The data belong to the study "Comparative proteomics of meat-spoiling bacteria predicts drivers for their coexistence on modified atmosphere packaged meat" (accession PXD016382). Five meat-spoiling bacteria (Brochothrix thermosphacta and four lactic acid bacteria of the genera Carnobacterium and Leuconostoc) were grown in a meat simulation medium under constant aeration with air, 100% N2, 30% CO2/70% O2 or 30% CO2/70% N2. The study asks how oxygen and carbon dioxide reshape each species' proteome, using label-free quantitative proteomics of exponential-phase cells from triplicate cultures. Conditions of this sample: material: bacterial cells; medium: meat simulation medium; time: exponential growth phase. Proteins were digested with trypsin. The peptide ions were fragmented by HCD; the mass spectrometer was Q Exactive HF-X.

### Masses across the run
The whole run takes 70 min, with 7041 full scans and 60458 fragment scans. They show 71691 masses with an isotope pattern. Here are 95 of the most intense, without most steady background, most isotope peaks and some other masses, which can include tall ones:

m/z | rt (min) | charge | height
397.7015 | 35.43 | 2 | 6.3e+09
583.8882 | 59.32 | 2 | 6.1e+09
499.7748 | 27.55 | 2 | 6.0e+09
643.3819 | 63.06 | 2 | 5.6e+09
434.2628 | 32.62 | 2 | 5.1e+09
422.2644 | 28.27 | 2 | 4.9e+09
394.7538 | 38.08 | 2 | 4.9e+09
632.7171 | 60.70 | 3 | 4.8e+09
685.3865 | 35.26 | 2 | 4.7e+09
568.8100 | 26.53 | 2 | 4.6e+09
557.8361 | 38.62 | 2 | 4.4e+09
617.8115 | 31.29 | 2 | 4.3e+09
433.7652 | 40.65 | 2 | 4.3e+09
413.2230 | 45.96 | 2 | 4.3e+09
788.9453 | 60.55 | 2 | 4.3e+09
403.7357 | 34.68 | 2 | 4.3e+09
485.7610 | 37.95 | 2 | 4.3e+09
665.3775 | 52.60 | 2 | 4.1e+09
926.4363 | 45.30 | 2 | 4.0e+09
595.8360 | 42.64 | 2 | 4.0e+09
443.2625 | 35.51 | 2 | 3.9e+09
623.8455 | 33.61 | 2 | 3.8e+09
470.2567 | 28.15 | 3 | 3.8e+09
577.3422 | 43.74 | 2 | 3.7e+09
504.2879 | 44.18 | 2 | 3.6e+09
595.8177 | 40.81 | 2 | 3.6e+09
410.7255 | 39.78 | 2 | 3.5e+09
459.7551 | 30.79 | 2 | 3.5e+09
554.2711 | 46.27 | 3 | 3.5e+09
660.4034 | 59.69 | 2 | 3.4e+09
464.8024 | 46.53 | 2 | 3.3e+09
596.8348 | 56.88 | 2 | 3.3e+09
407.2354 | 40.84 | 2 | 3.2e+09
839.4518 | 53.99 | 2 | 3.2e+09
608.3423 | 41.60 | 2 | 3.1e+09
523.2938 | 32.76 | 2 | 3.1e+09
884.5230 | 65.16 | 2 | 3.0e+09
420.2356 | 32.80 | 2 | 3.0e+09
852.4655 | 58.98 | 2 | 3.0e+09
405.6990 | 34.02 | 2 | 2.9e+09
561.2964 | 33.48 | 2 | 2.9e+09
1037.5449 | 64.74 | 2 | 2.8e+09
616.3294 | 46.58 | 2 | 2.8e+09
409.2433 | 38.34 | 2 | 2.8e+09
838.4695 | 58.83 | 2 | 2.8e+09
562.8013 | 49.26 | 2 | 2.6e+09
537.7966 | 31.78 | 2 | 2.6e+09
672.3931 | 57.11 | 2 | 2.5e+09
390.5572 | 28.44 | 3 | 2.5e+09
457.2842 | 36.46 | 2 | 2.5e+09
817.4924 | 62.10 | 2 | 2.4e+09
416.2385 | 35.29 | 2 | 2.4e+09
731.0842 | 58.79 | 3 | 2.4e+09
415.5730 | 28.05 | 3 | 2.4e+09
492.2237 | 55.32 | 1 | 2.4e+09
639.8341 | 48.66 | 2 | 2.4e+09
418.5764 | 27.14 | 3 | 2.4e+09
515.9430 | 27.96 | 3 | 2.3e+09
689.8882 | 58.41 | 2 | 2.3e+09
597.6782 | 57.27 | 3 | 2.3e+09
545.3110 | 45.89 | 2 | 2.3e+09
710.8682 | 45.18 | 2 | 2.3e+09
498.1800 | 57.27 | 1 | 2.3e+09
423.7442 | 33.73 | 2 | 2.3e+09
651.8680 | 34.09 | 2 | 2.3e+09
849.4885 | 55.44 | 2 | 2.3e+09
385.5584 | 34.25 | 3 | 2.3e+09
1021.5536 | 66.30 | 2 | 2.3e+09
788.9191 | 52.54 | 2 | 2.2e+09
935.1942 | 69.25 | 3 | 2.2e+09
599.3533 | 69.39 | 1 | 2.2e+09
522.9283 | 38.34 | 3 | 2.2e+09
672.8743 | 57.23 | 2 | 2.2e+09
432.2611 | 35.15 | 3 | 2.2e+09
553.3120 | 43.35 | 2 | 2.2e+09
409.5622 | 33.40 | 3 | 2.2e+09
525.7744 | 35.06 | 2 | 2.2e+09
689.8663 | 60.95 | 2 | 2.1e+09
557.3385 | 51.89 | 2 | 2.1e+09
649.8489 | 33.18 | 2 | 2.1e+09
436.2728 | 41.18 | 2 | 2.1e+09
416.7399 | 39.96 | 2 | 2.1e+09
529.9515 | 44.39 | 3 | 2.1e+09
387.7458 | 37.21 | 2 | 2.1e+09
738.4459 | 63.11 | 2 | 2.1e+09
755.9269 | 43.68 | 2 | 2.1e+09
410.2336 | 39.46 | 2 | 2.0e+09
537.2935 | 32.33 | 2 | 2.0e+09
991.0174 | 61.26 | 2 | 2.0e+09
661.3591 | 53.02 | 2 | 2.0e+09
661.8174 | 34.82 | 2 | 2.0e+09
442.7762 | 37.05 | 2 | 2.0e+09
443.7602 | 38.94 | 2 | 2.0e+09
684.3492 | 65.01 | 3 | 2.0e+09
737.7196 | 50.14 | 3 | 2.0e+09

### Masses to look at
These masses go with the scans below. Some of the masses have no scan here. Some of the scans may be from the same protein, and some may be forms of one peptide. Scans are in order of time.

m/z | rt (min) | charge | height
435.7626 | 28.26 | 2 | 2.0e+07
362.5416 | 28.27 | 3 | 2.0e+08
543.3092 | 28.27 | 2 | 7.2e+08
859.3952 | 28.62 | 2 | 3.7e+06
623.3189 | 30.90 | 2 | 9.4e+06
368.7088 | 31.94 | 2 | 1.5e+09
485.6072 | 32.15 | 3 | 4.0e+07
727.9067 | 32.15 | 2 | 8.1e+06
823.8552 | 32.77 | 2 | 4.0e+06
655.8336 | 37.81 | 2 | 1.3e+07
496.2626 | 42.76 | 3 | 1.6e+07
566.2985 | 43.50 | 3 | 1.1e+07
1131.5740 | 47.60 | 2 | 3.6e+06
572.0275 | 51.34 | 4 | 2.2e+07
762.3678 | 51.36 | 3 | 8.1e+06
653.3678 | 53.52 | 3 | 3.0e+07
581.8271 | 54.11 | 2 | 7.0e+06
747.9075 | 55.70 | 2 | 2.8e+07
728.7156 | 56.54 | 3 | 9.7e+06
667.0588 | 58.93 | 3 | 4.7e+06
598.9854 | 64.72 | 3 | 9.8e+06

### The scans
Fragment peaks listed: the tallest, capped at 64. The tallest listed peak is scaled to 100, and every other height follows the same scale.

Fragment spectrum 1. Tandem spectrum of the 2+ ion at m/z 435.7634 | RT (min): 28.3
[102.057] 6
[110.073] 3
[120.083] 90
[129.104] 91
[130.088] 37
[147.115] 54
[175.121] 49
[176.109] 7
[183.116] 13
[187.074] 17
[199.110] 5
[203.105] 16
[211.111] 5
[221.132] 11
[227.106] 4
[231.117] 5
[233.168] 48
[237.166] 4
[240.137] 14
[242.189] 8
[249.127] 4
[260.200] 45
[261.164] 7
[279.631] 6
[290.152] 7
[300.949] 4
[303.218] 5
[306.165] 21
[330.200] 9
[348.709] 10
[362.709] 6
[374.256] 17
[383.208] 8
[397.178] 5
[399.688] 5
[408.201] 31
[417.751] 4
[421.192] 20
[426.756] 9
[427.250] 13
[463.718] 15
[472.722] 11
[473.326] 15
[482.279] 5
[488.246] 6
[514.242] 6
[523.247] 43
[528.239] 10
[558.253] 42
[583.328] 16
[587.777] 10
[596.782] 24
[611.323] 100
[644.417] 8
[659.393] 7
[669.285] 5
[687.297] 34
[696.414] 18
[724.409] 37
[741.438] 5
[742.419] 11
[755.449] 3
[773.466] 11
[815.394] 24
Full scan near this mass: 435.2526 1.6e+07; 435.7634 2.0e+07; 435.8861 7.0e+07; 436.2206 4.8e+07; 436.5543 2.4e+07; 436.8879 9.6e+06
Fragment ions:
102.06 imm(E)
129.10 y1-H2O
130.09 y1-NH3
147.12 y1
199.11 a2
227.11 b2
242.19 y2-H2O
260.20 y2
306.17 b5 2+
362.71 b6 2+
383.21 b3
426.76 p-H2O 2+
427.25 p-NH3 2+
482.28 b4
583.33 a5
611.32 b5
644.42 y5
696.41 a6
724.41 b6
755.45 y6-H2O
773.47 y6
Likeliest peptide: PERVELK 99%
From: Large ribosomal subunit protein bL33 (rpmG, A0A1D2L7K7)

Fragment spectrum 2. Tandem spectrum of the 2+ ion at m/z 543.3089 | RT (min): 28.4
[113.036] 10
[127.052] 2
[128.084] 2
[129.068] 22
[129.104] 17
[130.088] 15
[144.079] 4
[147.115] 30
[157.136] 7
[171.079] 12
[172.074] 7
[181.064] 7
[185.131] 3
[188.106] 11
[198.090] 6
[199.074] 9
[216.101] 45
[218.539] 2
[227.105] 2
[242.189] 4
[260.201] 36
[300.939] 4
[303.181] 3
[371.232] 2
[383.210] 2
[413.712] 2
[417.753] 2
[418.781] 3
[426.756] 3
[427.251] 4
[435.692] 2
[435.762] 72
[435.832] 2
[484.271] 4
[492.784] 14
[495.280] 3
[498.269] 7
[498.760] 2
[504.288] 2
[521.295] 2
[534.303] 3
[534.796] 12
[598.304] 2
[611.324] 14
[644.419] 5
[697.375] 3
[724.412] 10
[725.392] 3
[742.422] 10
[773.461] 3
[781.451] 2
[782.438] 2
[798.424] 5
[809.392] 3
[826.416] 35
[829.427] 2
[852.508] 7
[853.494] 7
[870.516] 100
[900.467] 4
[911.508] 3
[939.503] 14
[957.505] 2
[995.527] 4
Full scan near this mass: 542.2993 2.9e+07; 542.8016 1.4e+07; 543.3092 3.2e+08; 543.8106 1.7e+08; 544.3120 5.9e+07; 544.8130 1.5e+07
Compared with scan 1, this peptide measures about 215.09 Da heavier. The two peak together, so the shorter may have broken off the longer in the ion source. The peaks in common include that scan's y1, y2, y5 and y6. Shifted by that mass, divided by the ion's charge: that scan's b3 to 598.30 (b5 here), b4 to 697.38 (b6 here), b5 to 826.42 (b7 here), b5 2+ to 413.71 (b7 2+ here), b6 to 939.50 (b8 here).
Fragment ions:
129.10 y1-H2O
130.09 y1-NH3
147.12 y1
188.11 a2
198.09 b2-H2O
199.07 b2-NH3
216.10 b2
227.11 PE internal
242.19 y2-H2O
260.20 y2
371.23 y3-H2O
383.21 PER internal
413.71 b7 2+
426.76 y7-H2O 2+
427.25 y7-NH3 2+
435.76 y7 2+
484.27 y8-NH3 2+
492.78 y8 2+
534.30 p-H2O 2+
534.80 p-NH3 2+
598.30 b5
611.32 PERVE internal
644.42 y5
697.38 b6
724.41 PERVEL internal
773.46 y6
798.42 a7
809.39 b7-NH3
826.42 b7
852.51 y7-H2O
853.49 y7-NH3
870.52 y7
911.51 a8
939.50 b8
Likeliest peptide: TNPERVELK 99%
From: Large ribosomal subunit protein bL33 (rpmG, A0A1D2L7K7)

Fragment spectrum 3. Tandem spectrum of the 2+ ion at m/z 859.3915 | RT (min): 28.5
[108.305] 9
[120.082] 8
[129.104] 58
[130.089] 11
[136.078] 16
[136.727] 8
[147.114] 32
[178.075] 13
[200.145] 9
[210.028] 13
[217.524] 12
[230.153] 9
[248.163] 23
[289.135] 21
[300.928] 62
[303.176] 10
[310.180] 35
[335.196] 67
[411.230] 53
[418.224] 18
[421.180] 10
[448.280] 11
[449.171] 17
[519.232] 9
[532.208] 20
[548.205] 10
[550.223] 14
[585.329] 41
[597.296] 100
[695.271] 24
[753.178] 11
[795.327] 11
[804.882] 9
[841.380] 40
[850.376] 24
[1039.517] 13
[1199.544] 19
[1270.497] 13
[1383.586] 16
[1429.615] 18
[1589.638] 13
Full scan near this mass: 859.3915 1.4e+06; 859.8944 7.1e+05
Fragment ions:
129.10 y1-H2O
130.09 y1-NH3
136.08 imm(Y)
147.11 y1
230.15 y2-H2O
248.16 y2
289.14 b2
335.20 y3
418.22 y7-H2O 2+
448.28 y4
519.23 b4
795.33 y13 2+
850.38 p-H2O 2+
1039.52 y9
1199.54 y10
1270.50 b10
1383.59 b11
Likeliest peptide: KC[Carbamidomethyl]TEC[Carbamidomethyl]GEQNYISTK 99%
From: Large ribosomal subunit protein bL33 (rpmG, A0A1D2L7K7)

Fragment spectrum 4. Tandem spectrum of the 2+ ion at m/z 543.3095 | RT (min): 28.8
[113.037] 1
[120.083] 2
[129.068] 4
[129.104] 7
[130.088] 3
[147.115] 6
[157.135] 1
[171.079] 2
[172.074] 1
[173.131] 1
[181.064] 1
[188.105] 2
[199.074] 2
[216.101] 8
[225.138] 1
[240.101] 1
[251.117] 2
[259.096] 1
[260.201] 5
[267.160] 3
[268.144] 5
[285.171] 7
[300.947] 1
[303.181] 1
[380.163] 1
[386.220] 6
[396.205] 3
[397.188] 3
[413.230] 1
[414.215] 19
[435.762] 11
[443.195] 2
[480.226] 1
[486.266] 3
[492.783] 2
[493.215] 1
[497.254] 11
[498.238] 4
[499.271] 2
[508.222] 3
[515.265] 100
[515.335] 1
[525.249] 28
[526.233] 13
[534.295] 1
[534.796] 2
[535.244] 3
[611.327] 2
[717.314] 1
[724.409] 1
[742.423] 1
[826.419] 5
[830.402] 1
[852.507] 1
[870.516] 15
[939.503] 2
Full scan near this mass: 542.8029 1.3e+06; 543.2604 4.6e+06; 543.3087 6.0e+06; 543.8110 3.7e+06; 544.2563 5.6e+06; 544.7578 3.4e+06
The same precursor as scan 2 and at about the same time. The peaks in common include that scan's b2, b7, b8, y1, y2, y7, y7 2+ and y8 2+.
Fragment ions:
129.10 y1-H2O
130.09 y1-NH3
147.12 y1
188.11 a2
199.07 b2-NH3
216.10 b2
260.20 y2
435.76 y7 2+
492.78 y8 2+
497.25 NPER internal
534.80 p-NH3 2+
611.33 PERVE internal
724.41 PERVEL internal
826.42 b7
852.51 y7-H2O
870.52 y7
939.50 b8
Likeliest peptide: TNPERVELK 95%
From: Large ribosomal subunit protein bL33 (rpmG, A0A1D2L7K7)

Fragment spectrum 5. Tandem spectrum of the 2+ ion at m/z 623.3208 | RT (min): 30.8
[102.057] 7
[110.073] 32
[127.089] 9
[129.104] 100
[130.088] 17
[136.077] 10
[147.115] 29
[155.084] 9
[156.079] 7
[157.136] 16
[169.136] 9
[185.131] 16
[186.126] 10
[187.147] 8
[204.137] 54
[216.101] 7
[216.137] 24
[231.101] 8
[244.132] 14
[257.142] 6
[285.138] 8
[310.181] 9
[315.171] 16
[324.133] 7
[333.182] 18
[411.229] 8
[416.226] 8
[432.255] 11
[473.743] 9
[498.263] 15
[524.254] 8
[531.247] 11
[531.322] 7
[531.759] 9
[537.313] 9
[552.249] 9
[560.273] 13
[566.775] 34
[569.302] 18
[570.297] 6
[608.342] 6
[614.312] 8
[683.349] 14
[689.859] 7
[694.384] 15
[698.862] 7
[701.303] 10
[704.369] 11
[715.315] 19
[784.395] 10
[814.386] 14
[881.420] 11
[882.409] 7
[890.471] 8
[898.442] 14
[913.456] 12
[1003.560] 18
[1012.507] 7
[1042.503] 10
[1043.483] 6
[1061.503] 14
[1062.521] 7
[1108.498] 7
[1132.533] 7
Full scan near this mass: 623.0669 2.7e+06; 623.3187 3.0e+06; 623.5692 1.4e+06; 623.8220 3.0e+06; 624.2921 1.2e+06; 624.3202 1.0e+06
Fragment ions:
102.06 imm(E)
110.07 imm(H)
129.10 y1-H2O
130.09 y1-NH3
136.08 imm(Y)
147.12 y1
157.14 a2
185.13 b2
186.13 y2-H2O
204.14 y2
315.17 y3-H2O
333.18 y3
416.23 y7 2+
432.26 y4
473.74 y8 2+
524.25 a5
531.32 y5
552.25 b5
566.78 y10 2+
614.31 p-H2O 2+
694.38 y6
715.32 b6
814.39 b7
913.46 b8
1042.50 b9
1061.50 y9
1132.53 y10
Likeliest peptide: IADDHYVVEGK 99%
From: Putative magnesium efflux pump (yhdP, A0A2X0RRQ0)

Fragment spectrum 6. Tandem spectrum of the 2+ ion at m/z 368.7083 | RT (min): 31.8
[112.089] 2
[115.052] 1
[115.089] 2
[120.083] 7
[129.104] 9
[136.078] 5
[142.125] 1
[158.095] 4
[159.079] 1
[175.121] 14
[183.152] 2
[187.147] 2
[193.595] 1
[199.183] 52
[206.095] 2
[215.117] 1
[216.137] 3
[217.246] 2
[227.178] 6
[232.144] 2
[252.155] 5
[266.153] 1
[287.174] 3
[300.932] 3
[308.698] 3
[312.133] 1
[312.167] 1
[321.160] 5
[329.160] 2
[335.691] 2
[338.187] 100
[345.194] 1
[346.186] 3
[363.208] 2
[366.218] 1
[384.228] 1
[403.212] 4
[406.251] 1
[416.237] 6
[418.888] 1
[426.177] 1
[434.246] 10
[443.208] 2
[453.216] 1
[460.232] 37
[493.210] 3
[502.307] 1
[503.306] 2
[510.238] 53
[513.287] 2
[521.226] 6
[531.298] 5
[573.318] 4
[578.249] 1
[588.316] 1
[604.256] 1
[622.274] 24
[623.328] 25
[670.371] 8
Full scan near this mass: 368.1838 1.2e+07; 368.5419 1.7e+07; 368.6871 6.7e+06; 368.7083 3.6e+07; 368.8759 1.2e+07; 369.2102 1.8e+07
Fragment ions: no assignments
Likeliest peptide: unassigned

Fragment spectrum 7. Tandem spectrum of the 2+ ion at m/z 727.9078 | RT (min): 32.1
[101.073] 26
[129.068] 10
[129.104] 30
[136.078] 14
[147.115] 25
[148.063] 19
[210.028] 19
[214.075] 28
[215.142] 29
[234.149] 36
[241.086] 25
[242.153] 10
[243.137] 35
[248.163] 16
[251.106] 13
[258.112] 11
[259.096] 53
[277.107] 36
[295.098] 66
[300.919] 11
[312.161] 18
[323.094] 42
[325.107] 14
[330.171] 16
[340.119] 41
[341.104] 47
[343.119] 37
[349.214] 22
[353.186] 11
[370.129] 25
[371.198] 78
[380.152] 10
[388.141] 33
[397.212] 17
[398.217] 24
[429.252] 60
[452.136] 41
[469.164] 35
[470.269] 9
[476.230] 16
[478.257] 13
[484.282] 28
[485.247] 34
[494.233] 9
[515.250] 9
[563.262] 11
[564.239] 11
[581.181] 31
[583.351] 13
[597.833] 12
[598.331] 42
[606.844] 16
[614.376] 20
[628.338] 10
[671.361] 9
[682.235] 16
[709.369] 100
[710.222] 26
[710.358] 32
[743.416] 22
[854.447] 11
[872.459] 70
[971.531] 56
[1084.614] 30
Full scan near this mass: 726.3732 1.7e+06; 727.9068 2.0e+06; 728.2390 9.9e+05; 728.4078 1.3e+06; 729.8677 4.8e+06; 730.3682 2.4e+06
Fragment ions:
101.07 imm(Q)
129.10 y1-H2O
147.12 y1
215.14 a2
243.14 b2
353.19 b3-H2O
371.20 b3
429.25 y4
470.27 EQLV internal
484.28 b4
583.35 b5
597.83 y11-H2O 2+
598.33 y11-NH3 2+
606.84 y11 2+
614.38 y6
671.36 y12 2+
743.42 y7
854.45 y8-H2O
872.46 y8
971.53 y9
1084.61 y10
Likeliest peptide: LEQLVEEGKPNAK 99%
From: Putative magnesium efflux pump (yhdP, A0A2X0RRQ0)

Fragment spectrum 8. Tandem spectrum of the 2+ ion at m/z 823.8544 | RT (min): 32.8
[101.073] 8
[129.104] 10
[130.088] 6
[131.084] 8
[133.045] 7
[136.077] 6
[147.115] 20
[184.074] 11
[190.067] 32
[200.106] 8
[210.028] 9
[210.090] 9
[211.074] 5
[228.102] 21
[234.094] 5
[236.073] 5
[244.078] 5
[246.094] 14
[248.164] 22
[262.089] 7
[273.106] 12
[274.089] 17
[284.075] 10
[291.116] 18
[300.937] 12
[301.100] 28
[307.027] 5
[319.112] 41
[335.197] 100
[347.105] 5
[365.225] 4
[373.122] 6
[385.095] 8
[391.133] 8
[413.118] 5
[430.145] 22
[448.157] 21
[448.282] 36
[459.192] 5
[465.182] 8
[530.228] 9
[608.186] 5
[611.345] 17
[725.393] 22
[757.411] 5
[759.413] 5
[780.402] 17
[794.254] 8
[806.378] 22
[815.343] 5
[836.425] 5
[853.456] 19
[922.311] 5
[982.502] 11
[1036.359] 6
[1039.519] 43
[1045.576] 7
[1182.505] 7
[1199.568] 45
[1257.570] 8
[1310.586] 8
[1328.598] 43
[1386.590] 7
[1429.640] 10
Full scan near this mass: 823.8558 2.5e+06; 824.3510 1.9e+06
Against scan 3, the neutral mass is about 71.07 Da lighter. Recurring here: scan 3's y1, y2, y3, y4 and y9. Moved by the same mass: scan 3's b4 to 448.16 (b3 here).
Fragment ions:
101.07 imm(Q)
129.10 y1-H2O
130.09 y1-NH3
133.05 imm(C(cam))
136.08 imm(Y)
147.12 y1
190.07 a1
248.16 y2
291.12 a2
301.10 b2-H2O
319.11 b2
335.20 y3
347.11 EC[Carbamidomethyl]G internal
373.12 TEC[Carbamidomethyl]-H2O internal
391.13 TEC[Carbamidomethyl] internal
430.15 b3-H2O
448.16 b3
448.28 y4
608.19 b4
611.35 y5
725.39 y6
794.25 b6
815.34 p-NH3 2+
836.43 y7-NH3
853.46 y7
922.31 b7
982.50 y8
1036.36 b8
1039.52 y9
1310.59 y11-H2O
1328.60 y11
1429.64 y12
Likeliest peptide: [Carbamidomethyl]-C[Carbamidomethyl]TEC[Carbamidomethyl]GEQNYISTK 90%
From: Large ribosomal subunit protein bL33 (rpmG, A0A1D2L7K7)

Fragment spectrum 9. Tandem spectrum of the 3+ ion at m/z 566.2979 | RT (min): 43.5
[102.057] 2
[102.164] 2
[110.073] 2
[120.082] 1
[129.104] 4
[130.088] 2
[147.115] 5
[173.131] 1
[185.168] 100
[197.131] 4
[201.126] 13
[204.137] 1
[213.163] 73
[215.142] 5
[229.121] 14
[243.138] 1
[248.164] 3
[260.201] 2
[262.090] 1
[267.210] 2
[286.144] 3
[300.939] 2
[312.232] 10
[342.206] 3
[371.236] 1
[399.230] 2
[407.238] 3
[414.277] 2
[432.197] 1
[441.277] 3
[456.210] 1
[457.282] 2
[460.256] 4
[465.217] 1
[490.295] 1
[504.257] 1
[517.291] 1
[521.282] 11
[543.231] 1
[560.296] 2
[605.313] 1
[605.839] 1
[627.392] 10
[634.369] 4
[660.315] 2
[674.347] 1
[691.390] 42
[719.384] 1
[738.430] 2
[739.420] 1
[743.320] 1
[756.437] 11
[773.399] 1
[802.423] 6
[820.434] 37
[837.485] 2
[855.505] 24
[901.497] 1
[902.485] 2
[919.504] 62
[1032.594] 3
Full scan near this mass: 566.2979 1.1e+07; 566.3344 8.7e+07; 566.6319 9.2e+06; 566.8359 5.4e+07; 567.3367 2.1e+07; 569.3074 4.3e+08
Fragment ions:
102.06 a1
110.07 imm(H)
120.08 imm(F)
129.10 y1-H2O
130.09 y1-NH3
147.12 y1
215.14 a2
243.14 b2
248.16 y2
465.22 b8-H2O 2+
490.30 y4
560.30 p-H2O 3+
605.84 y10 2+
743.32 b6-H2O
837.49 y7
Likeliest peptide: EIEDHHVSFIEITK 90%
From: Putative magnesium efflux pump (yhdP, A0A2X0RRQ0)
Another precursor seems to contribute: VIVEGINM[Oxidation]IK/2 at m/z 566.34, with b2 213.16, y2 260.20, b3 312.23, y3 407.24, b4 441.28, y4 521.28, y5 634.37, y6 691.39, y7 820.43, y8 919.50, y9 1032.59

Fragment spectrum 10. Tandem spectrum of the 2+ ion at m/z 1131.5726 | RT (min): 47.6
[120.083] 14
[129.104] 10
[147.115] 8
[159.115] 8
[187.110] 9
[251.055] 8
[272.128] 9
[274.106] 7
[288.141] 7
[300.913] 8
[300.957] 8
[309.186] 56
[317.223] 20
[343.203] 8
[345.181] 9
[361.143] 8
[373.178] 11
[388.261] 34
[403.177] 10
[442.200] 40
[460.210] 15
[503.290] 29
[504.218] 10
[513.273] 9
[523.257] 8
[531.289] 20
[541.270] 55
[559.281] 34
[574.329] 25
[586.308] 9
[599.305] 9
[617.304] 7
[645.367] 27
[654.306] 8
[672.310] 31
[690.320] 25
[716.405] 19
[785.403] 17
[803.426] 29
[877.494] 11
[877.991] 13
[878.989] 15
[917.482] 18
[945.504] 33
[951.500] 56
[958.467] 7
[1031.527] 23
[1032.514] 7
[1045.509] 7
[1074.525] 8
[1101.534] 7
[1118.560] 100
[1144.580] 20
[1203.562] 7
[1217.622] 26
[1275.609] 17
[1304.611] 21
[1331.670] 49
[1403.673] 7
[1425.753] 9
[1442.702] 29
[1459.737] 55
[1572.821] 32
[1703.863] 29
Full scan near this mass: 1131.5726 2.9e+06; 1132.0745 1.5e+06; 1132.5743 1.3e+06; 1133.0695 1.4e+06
Fragment ions:
129.10 y1-H2O
147.12 y1
159.12 a2
187.11 b2
272.13 DGV internal
274.11 TDG internal
288.14 GVM internal
317.22 y3
373.18 VTDG internal
388.26 y4
442.20 b5-H2O
460.21 b5
503.29 y5
531.29 a6
541.27 b6-H2O
559.28 b6
574.33 y6
645.37 y7
672.31 b7-H2O
690.32 b7
716.41 y8
785.40 b8-H2O
917.48 y10
1031.53 y11
1045.51 b10
1101.53 y12-NH3
1118.56 y12
1144.58 b11
1217.62 y13
1331.67 y14
1442.70 y15-NH3
1459.74 y15
1572.82 y16
1703.86 y17
Likeliest peptide: SVTDGVMIQNVSNNSAAADAGLK 99%
From: Serine protease (CNY62_05420, A0A1D2LMJ5)

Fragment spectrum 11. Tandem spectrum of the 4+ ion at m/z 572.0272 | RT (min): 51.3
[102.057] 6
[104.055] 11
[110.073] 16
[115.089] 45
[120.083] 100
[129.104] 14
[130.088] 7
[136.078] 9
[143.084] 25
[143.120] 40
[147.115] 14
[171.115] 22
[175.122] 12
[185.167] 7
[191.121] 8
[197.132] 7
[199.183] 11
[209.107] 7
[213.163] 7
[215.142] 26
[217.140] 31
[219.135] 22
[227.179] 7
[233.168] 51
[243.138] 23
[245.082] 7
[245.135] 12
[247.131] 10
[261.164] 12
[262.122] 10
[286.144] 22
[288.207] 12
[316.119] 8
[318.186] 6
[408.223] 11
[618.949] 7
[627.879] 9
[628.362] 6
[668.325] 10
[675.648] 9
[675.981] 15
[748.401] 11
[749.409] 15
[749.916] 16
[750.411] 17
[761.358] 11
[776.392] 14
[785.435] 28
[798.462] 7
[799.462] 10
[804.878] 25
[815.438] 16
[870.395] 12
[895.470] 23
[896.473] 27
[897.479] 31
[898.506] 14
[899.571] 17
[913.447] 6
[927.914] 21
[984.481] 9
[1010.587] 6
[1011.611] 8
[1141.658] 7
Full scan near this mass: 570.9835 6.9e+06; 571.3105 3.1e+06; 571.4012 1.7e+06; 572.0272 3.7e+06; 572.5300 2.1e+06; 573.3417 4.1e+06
Fragment ions:
102.06 imm(E)
104.06 imm(M)
110.07 imm(H)
120.08 imm(F)
175.12 y1
233.17 a2
261.16 b2
286.14 GLD internal
288.21 y2
318.19 b3
618.95 y16 3+
668.33 y11 2+
675.65 y18 3+
675.98 y18 3+ M+1
761.36 y13 2+
776.39 y6
804.88 y14 2+
870.40 b16 2+
913.45 y7
927.91 y16 2+
984.48 y8
Likeliest peptide: LFGLDMSGEHDVAHTEEELR 99%
From: Putative magnesium efflux pump (yhdP, A0A2X0RRQ0)

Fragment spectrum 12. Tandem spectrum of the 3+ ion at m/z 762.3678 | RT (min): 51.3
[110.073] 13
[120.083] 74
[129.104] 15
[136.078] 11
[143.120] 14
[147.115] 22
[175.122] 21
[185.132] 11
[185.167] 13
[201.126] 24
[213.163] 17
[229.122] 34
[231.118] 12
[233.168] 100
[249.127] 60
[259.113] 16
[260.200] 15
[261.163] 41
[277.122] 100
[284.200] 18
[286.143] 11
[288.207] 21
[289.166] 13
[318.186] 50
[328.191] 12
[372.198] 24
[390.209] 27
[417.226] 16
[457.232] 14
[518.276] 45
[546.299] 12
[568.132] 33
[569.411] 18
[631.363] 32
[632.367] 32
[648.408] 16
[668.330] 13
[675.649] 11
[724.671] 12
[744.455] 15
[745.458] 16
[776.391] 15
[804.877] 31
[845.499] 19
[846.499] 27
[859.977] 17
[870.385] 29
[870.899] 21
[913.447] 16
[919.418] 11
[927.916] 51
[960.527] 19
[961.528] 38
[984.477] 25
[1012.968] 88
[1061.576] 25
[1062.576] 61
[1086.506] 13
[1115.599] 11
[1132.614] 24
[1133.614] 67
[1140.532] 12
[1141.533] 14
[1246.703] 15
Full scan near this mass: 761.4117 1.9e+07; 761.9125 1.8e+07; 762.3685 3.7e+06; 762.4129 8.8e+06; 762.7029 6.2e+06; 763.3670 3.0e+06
Same neutral mass as scan 11, in a different charge state and at about the same time. Shared peaks include scan 11's y1, y2, y6, y7, y11 2+, y14 2+, y16 2+ and y18 3+.
Fragment ions:
110.07 imm(H)
120.08 imm(F)
175.12 y1
233.17 a2
261.16 b2
286.14 GLD internal
288.21 y2
318.19 b3
457.23 y7 2+
546.30 b5
668.33 y11 2+
675.65 y18 3+
724.67 y19 3+
776.39 y6
804.88 y14 2+
913.45 y7
927.92 y16 2+
1012.97 y18 2+
1086.51 y19 2+
Likeliest peptide: LFGLDMSGEHDVAHTEEELR 99%
From: Putative magnesium efflux pump (yhdP, A0A2X0RRQ0)

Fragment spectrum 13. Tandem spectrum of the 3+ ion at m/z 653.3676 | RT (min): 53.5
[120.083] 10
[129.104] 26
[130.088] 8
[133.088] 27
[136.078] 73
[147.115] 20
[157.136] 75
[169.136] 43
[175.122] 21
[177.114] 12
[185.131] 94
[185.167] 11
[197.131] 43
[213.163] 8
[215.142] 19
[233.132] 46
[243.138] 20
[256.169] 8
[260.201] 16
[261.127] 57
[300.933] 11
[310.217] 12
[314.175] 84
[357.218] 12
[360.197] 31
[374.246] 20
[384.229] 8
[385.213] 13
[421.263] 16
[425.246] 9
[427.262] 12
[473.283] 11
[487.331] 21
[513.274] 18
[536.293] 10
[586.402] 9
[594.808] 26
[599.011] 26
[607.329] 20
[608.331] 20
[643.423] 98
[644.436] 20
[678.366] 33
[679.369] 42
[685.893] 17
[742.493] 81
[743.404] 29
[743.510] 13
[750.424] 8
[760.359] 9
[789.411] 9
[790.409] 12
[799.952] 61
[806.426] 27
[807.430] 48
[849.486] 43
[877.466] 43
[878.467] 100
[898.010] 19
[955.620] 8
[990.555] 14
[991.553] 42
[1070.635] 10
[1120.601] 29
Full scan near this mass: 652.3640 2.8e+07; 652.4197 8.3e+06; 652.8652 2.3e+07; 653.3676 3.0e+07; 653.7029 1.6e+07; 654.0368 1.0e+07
Fragment ions:
129.10 y1-H2O
130.09 y1-NH3
136.08 imm(Y)
147.12 y1
233.13 a2
256.17 VVG internal
260.20 y2
261.13 b2
310.22 PVI internal
357.22 y3-NH3
360.20 b3
374.25 y3
384.23 GVLN internal
385.21 VIDG internal
425.25 PVID internal
473.28 b4
487.33 y4
586.40 y5
599.01 y17 3+
643.42 y6
685.89 y13 2+
742.49 y7
743.40 y14 2+
760.36 b7
799.95 y15 2+
849.49 y16 2+
898.01 y17 2+
1070.64 y10
Likeliest peptide: YPVIDGDKDNVVGVLNLK 99%
From: Putative magnesium efflux pump (yhdP, A0A2X0RRQ0)
Another precursor seems to contribute: ALEIAQAADFVR/2 at m/z 652.37, with y1 175.12, b2 185.13, b3 314.18, y3 421.26, b4 427.26, y4 536.29, y5 607.33, y6 678.37, y7 806.43, y8 877.47, y9 990.56

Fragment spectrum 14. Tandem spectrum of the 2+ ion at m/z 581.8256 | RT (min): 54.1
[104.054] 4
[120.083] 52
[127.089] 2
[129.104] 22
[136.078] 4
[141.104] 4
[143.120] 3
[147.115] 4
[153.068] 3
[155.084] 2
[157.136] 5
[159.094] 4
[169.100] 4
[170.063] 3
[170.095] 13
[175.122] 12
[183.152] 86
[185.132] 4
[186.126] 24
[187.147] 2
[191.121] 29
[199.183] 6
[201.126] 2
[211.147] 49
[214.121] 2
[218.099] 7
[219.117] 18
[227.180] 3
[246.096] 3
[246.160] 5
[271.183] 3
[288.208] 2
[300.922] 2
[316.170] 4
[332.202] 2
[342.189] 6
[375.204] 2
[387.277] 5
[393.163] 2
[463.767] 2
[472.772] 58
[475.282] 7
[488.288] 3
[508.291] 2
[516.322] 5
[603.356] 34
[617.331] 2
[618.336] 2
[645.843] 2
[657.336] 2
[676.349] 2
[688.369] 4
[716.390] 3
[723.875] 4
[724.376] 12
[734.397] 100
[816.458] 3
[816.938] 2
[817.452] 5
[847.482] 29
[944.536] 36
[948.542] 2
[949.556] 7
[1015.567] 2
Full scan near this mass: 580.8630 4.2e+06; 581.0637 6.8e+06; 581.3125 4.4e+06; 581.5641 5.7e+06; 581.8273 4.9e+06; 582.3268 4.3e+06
Fragment ions:
104.05 imm(M)
120.08 imm(F)
141.10 AP-CO internal
169.10 AP internal
175.12 y1
183.15 PI-CO internal
191.12 a2
211.15 PI internal
219.12 b2
271.18 y2-NH3
288.21 y2
316.17 b3
342.19 PIM internal
387.28 y3
463.77 y8-H2O 2+
472.77 y8 2+
508.29 y9 2+
516.32 y4
603.36 y5
657.34 PIMSEV internal
716.39 y6-H2O
734.40 y6
847.48 y7
944.54 y8
1015.57 y9
Likeliest peptide: FAPIMSEVIR 99%
From: Phosphoribosylformylglycinamidine synthase subunit PurQ (purQ, A0A1D2K011)

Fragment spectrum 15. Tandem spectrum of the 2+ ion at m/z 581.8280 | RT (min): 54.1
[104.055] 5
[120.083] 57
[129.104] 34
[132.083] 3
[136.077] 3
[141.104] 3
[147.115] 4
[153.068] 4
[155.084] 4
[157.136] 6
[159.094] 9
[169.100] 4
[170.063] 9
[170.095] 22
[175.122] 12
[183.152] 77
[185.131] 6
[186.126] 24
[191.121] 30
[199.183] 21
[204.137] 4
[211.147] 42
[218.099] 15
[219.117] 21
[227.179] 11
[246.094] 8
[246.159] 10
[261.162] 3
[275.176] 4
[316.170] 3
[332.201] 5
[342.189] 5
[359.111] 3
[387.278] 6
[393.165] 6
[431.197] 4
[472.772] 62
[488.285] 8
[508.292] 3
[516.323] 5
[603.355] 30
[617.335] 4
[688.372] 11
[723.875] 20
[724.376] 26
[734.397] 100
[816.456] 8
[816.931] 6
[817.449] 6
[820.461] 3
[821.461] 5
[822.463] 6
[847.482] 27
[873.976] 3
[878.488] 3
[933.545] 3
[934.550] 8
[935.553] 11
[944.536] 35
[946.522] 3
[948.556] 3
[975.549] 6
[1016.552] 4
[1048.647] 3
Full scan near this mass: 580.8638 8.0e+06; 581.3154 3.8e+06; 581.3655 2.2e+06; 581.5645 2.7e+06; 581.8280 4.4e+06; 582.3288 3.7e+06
The same precursor as scan 14 and at about the same time. Shared peaks include that scan's y3, y4, y5, y6, y7, y8, y8 2+ and y9 2+.
Fragment ions:
104.06 imm(M)
120.08 imm(F)
141.10 AP-CO internal
169.10 AP internal
175.12 y1
183.15 PI-CO internal
191.12 a2
211.15 PI internal
219.12 b2
316.17 b3
342.19 PIM internal
387.28 y3
472.77 y8 2+
508.29 y9 2+
516.32 y4
603.36 y5
734.40 y6
847.48 y7
944.54 y8
Likeliest peptide: FAPIMSEVIR 99%
From: Phosphoribosylformylglycinamidine synthase subunit PurQ (purQ, A0A1D2K011)

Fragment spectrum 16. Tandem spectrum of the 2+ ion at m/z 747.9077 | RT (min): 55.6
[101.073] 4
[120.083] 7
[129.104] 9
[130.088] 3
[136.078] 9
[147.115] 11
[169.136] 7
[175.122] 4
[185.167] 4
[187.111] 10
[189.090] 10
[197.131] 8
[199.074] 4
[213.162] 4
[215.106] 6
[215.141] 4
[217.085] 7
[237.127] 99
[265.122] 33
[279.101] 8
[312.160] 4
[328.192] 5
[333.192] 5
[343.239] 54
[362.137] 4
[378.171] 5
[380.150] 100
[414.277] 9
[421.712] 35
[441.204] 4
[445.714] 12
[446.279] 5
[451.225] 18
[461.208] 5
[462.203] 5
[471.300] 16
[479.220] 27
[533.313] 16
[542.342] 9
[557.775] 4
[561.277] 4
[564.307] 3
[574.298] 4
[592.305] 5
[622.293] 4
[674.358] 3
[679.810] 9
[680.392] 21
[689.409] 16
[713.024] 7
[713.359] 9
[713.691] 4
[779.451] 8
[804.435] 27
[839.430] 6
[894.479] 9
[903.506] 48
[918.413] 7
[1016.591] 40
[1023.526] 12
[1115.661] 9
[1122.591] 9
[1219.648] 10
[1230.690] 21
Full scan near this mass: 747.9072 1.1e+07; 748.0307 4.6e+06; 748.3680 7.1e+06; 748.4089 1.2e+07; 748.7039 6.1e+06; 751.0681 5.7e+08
Fragment ions:
120.08 imm(F)
129.10 y1-H2O
130.09 y1-NH3
136.08 imm(Y)
147.12 y1
169.14 PV-CO internal
185.17 VI-CO internal
187.11 DV-CO internal
197.13 PV internal
213.16 VI internal
215.11 DV internal
237.13 a2
265.12 b2
279.10 YD internal
328.19 DVI internal
343.24 y3
362.14 b3-H2O
378.17 YDV internal
380.15 b3
414.28 y4
451.23 a4
461.21 b4-H2O
471.30 y5
479.22 b4
542.34 y6
564.31 a5
574.30 b5-H2O
592.31 b5
689.41 y7
804.44 y8
903.51 y9
1016.59 y10
1115.66 y11
1230.69 y12
Likeliest peptide: TYDVIVDFAGAPVK 99%
From: Serine protease (CNY62_05420, A0A1D2LMJ5)

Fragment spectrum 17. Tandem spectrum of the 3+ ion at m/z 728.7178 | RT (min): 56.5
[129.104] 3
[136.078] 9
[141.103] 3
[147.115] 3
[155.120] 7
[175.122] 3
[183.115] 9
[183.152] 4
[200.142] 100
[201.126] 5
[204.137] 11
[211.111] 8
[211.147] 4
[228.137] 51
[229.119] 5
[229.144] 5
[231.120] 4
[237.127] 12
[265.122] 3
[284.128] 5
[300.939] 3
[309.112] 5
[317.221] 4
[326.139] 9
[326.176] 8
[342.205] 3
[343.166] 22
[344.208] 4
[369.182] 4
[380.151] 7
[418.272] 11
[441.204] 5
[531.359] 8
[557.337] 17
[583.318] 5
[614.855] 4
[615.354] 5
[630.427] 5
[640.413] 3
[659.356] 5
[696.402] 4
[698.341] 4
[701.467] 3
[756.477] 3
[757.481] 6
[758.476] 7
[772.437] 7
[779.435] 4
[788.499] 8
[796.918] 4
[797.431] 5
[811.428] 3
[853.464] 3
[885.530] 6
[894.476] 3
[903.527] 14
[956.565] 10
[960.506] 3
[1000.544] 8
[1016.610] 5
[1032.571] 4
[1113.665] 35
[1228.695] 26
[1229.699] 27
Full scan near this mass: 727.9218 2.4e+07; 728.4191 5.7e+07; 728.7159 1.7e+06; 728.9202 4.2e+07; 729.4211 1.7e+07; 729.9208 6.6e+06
Against scan 16, the neutral mass is about 689.33 Da heavier. Shared peaks include that scan's b2 and b3. Shifted by that mass: scan 16's y3 to 1032.57 (y9 here).
Fragment ions:
136.08 imm(Y)
175.12 y1
237.13 a2
265.12 b2
380.15 b3
796.92 y15 2+
853.46 y16 2+
894.48 y17-NH3 2+
960.51 y18 2+
1032.57 y9
Likeliest peptide: TYDVIVDFAGAPVKDSMSLR 90%
From: Serine protease (CNY62_05420, A0A1D2LMJ5)
Another precursor seems to contribute: NIDPLDSAVITIGK/2 at m/z 728.42, with y1 147.12, y2 204.14, b2 228.14, y3 317.22, b3 343.17, y4 418.27, y5 531.36, y6 630.43, y7 701.47, y8 788.50, y9 903.53, y10 1016.61, y11 1113.67, y12 1228.70

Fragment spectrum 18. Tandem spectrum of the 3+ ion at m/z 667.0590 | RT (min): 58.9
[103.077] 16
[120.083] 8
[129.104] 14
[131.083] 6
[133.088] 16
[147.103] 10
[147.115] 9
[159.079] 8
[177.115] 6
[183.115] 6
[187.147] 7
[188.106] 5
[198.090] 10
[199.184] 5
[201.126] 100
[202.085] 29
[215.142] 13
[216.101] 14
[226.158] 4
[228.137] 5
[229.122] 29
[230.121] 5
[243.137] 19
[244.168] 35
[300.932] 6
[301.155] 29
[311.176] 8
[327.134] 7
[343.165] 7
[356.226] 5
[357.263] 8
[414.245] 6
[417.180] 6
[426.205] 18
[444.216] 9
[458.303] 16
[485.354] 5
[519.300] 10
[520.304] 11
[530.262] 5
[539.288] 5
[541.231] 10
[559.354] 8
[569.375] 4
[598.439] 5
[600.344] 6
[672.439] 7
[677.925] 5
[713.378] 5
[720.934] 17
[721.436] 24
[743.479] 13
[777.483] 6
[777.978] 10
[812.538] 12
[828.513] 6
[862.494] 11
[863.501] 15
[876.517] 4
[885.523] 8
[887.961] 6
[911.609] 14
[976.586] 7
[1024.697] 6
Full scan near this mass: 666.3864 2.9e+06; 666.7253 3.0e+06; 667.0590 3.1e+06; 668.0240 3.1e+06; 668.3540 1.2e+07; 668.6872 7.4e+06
Fragment ions:
129.10 y1-H2O
147.12 y1
201.13 a2
226.16 y2-H2O
229.12 b2
244.17 y2
343.17 b3
417.18 SSNQ internal
426.21 b4-H2O
444.22 b4
485.35 y4
539.29 b5-H2O
598.44 y5
720.93 y13 2+
721.44 y13 2+ M+1
777.48 y14 2+
777.98 y14 2+ M+1
812.54 y7
876.52 y16-NH3 2+
911.61 y8
1024.70 y9
Likeliest peptide: DLNTISSNQLVDVLKLPK as its M+2 isotope 98%
From: Serine protease (CNY62_05420, A0A1D2LMJ5)

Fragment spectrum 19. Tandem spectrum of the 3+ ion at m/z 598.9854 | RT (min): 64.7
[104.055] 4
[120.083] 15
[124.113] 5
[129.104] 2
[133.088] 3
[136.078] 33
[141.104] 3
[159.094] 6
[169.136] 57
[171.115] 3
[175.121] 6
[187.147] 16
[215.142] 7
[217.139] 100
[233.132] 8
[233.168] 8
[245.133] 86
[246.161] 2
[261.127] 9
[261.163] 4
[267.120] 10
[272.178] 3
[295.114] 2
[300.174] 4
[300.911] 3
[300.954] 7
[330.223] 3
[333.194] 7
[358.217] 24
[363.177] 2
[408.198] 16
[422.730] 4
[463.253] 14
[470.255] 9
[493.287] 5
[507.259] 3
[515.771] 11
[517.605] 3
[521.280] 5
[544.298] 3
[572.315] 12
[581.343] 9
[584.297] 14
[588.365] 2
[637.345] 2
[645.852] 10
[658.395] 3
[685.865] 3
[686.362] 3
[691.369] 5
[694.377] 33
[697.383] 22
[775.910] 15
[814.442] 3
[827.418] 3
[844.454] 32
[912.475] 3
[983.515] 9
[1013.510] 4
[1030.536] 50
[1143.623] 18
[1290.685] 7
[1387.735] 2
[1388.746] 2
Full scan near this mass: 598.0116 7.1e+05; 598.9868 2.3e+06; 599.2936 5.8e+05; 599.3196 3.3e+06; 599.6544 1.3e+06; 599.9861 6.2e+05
Fragment ions:
104.06 imm(M)
120.08 imm(F)
136.08 imm(Y)
159.09 imm(W)
175.12 y1
217.14 a2
233.13 YP-CO internal
233.17 FI-CO internal
245.13 b2
246.16 y2
261.13 YP internal
261.16 FI internal
267.12 MY-CO internal
272.18 IW-CO internal
295.11 MY internal
300.17 IW internal
333.19 y3
358.22 PFI internal
408.20 b3
422.73 y7 2+
463.25 y11 3+
470.26 y4
507.26 y8-NH3 2+
515.77 y8 2+
517.61 y12 3+
521.28 YPFI internal
544.30 PFIW internal
572.32 y9 2+
584.30 y5
645.85 y10 2+
685.87 y11-NH3 2+
686.36 y11-NH3 2+ M+1
691.37 PFIWF internal
694.38 y11 2+
697.38 y6
775.91 y12 2+
844.45 y7
1013.51 y8-NH3
1030.54 y8
1143.62 y9
1290.69 y10
1387.74 y11
1388.75 y11 M+1
Likeliest peptide: IMYPFIWFLNHSAR 99%
From: Putative magnesium efflux pump (yhdP, A0A2X0RRQ0)

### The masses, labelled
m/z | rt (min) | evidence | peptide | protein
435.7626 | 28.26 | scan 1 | PERVELK | rpmG
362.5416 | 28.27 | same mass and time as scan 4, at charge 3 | TNPERVELK | rpmG
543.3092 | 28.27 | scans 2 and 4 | TNPERVELK | rpmG
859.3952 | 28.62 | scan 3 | KC[Carbamidomethyl]TEC[Carbamidomethyl]GEQNYISTK | rpmG
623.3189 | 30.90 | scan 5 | IADDHYVVEGK | yhdP
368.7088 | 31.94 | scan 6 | unknown | -
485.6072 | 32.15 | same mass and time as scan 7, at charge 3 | LEQLVEEGKPNAK | yhdP
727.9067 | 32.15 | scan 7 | LEQLVEEGKPNAK | yhdP
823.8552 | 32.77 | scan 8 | [Carbamidomethyl]-C[Carbamidomethyl]TEC[Carbamidomethyl]GEQNYISTK | rpmG
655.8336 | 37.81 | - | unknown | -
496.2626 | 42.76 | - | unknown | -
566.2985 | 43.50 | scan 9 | EIEDHHVSFIEITK | yhdP
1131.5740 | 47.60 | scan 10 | SVTDGVMIQNVSNNSAAADAGLK | Serine protease (A0A1D2LMJ5)
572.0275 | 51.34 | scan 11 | LFGLDMSGEHDVAHTEEELR | yhdP
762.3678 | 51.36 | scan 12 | LFGLDMSGEHDVAHTEEELR | yhdP
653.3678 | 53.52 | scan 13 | YPVIDGDKDNVVGVLNLK | yhdP
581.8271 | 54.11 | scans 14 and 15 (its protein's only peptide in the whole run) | FAPIMSEVIR | purQ (rests on one peptide)
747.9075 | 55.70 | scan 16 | TYDVIVDFAGAPVK | Serine protease (A0A1D2LMJ5)
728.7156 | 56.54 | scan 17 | TYDVIVDFAGAPVKDSMSLR | Serine protease (A0A1D2LMJ5)
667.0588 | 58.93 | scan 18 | DLNTISSNQLVDVLKLPK as its M+2 isotope | Serine protease (A0A1D2LMJ5)
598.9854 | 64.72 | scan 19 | IMYPFIWFLNHSAR | yhdP

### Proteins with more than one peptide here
- Scans 1, 2, 3, 4 and 8: 4 peptides of Large ribosomal subunit protein bL33 (rpmG, A0A1D2L7K7). These scans cover residues 8-21 and 25-33 of its 49 residues.
- Scans 5, 7, 9, 11, 12, 13 and 19: 6 peptides of Putative magnesium efflux pump (yhdP, A0A2X0RRQ0). These scans cover residues 33-45, 147-160, 165-184, 249-266, 355-365 and 415-428 of its 440 residues.
- Scans 10, 16, 17 and 18: 4 peptides of Serine protease (CNY62_05420, A0A1D2LMJ5). These scans cover residues 343-403 of its 442 residues.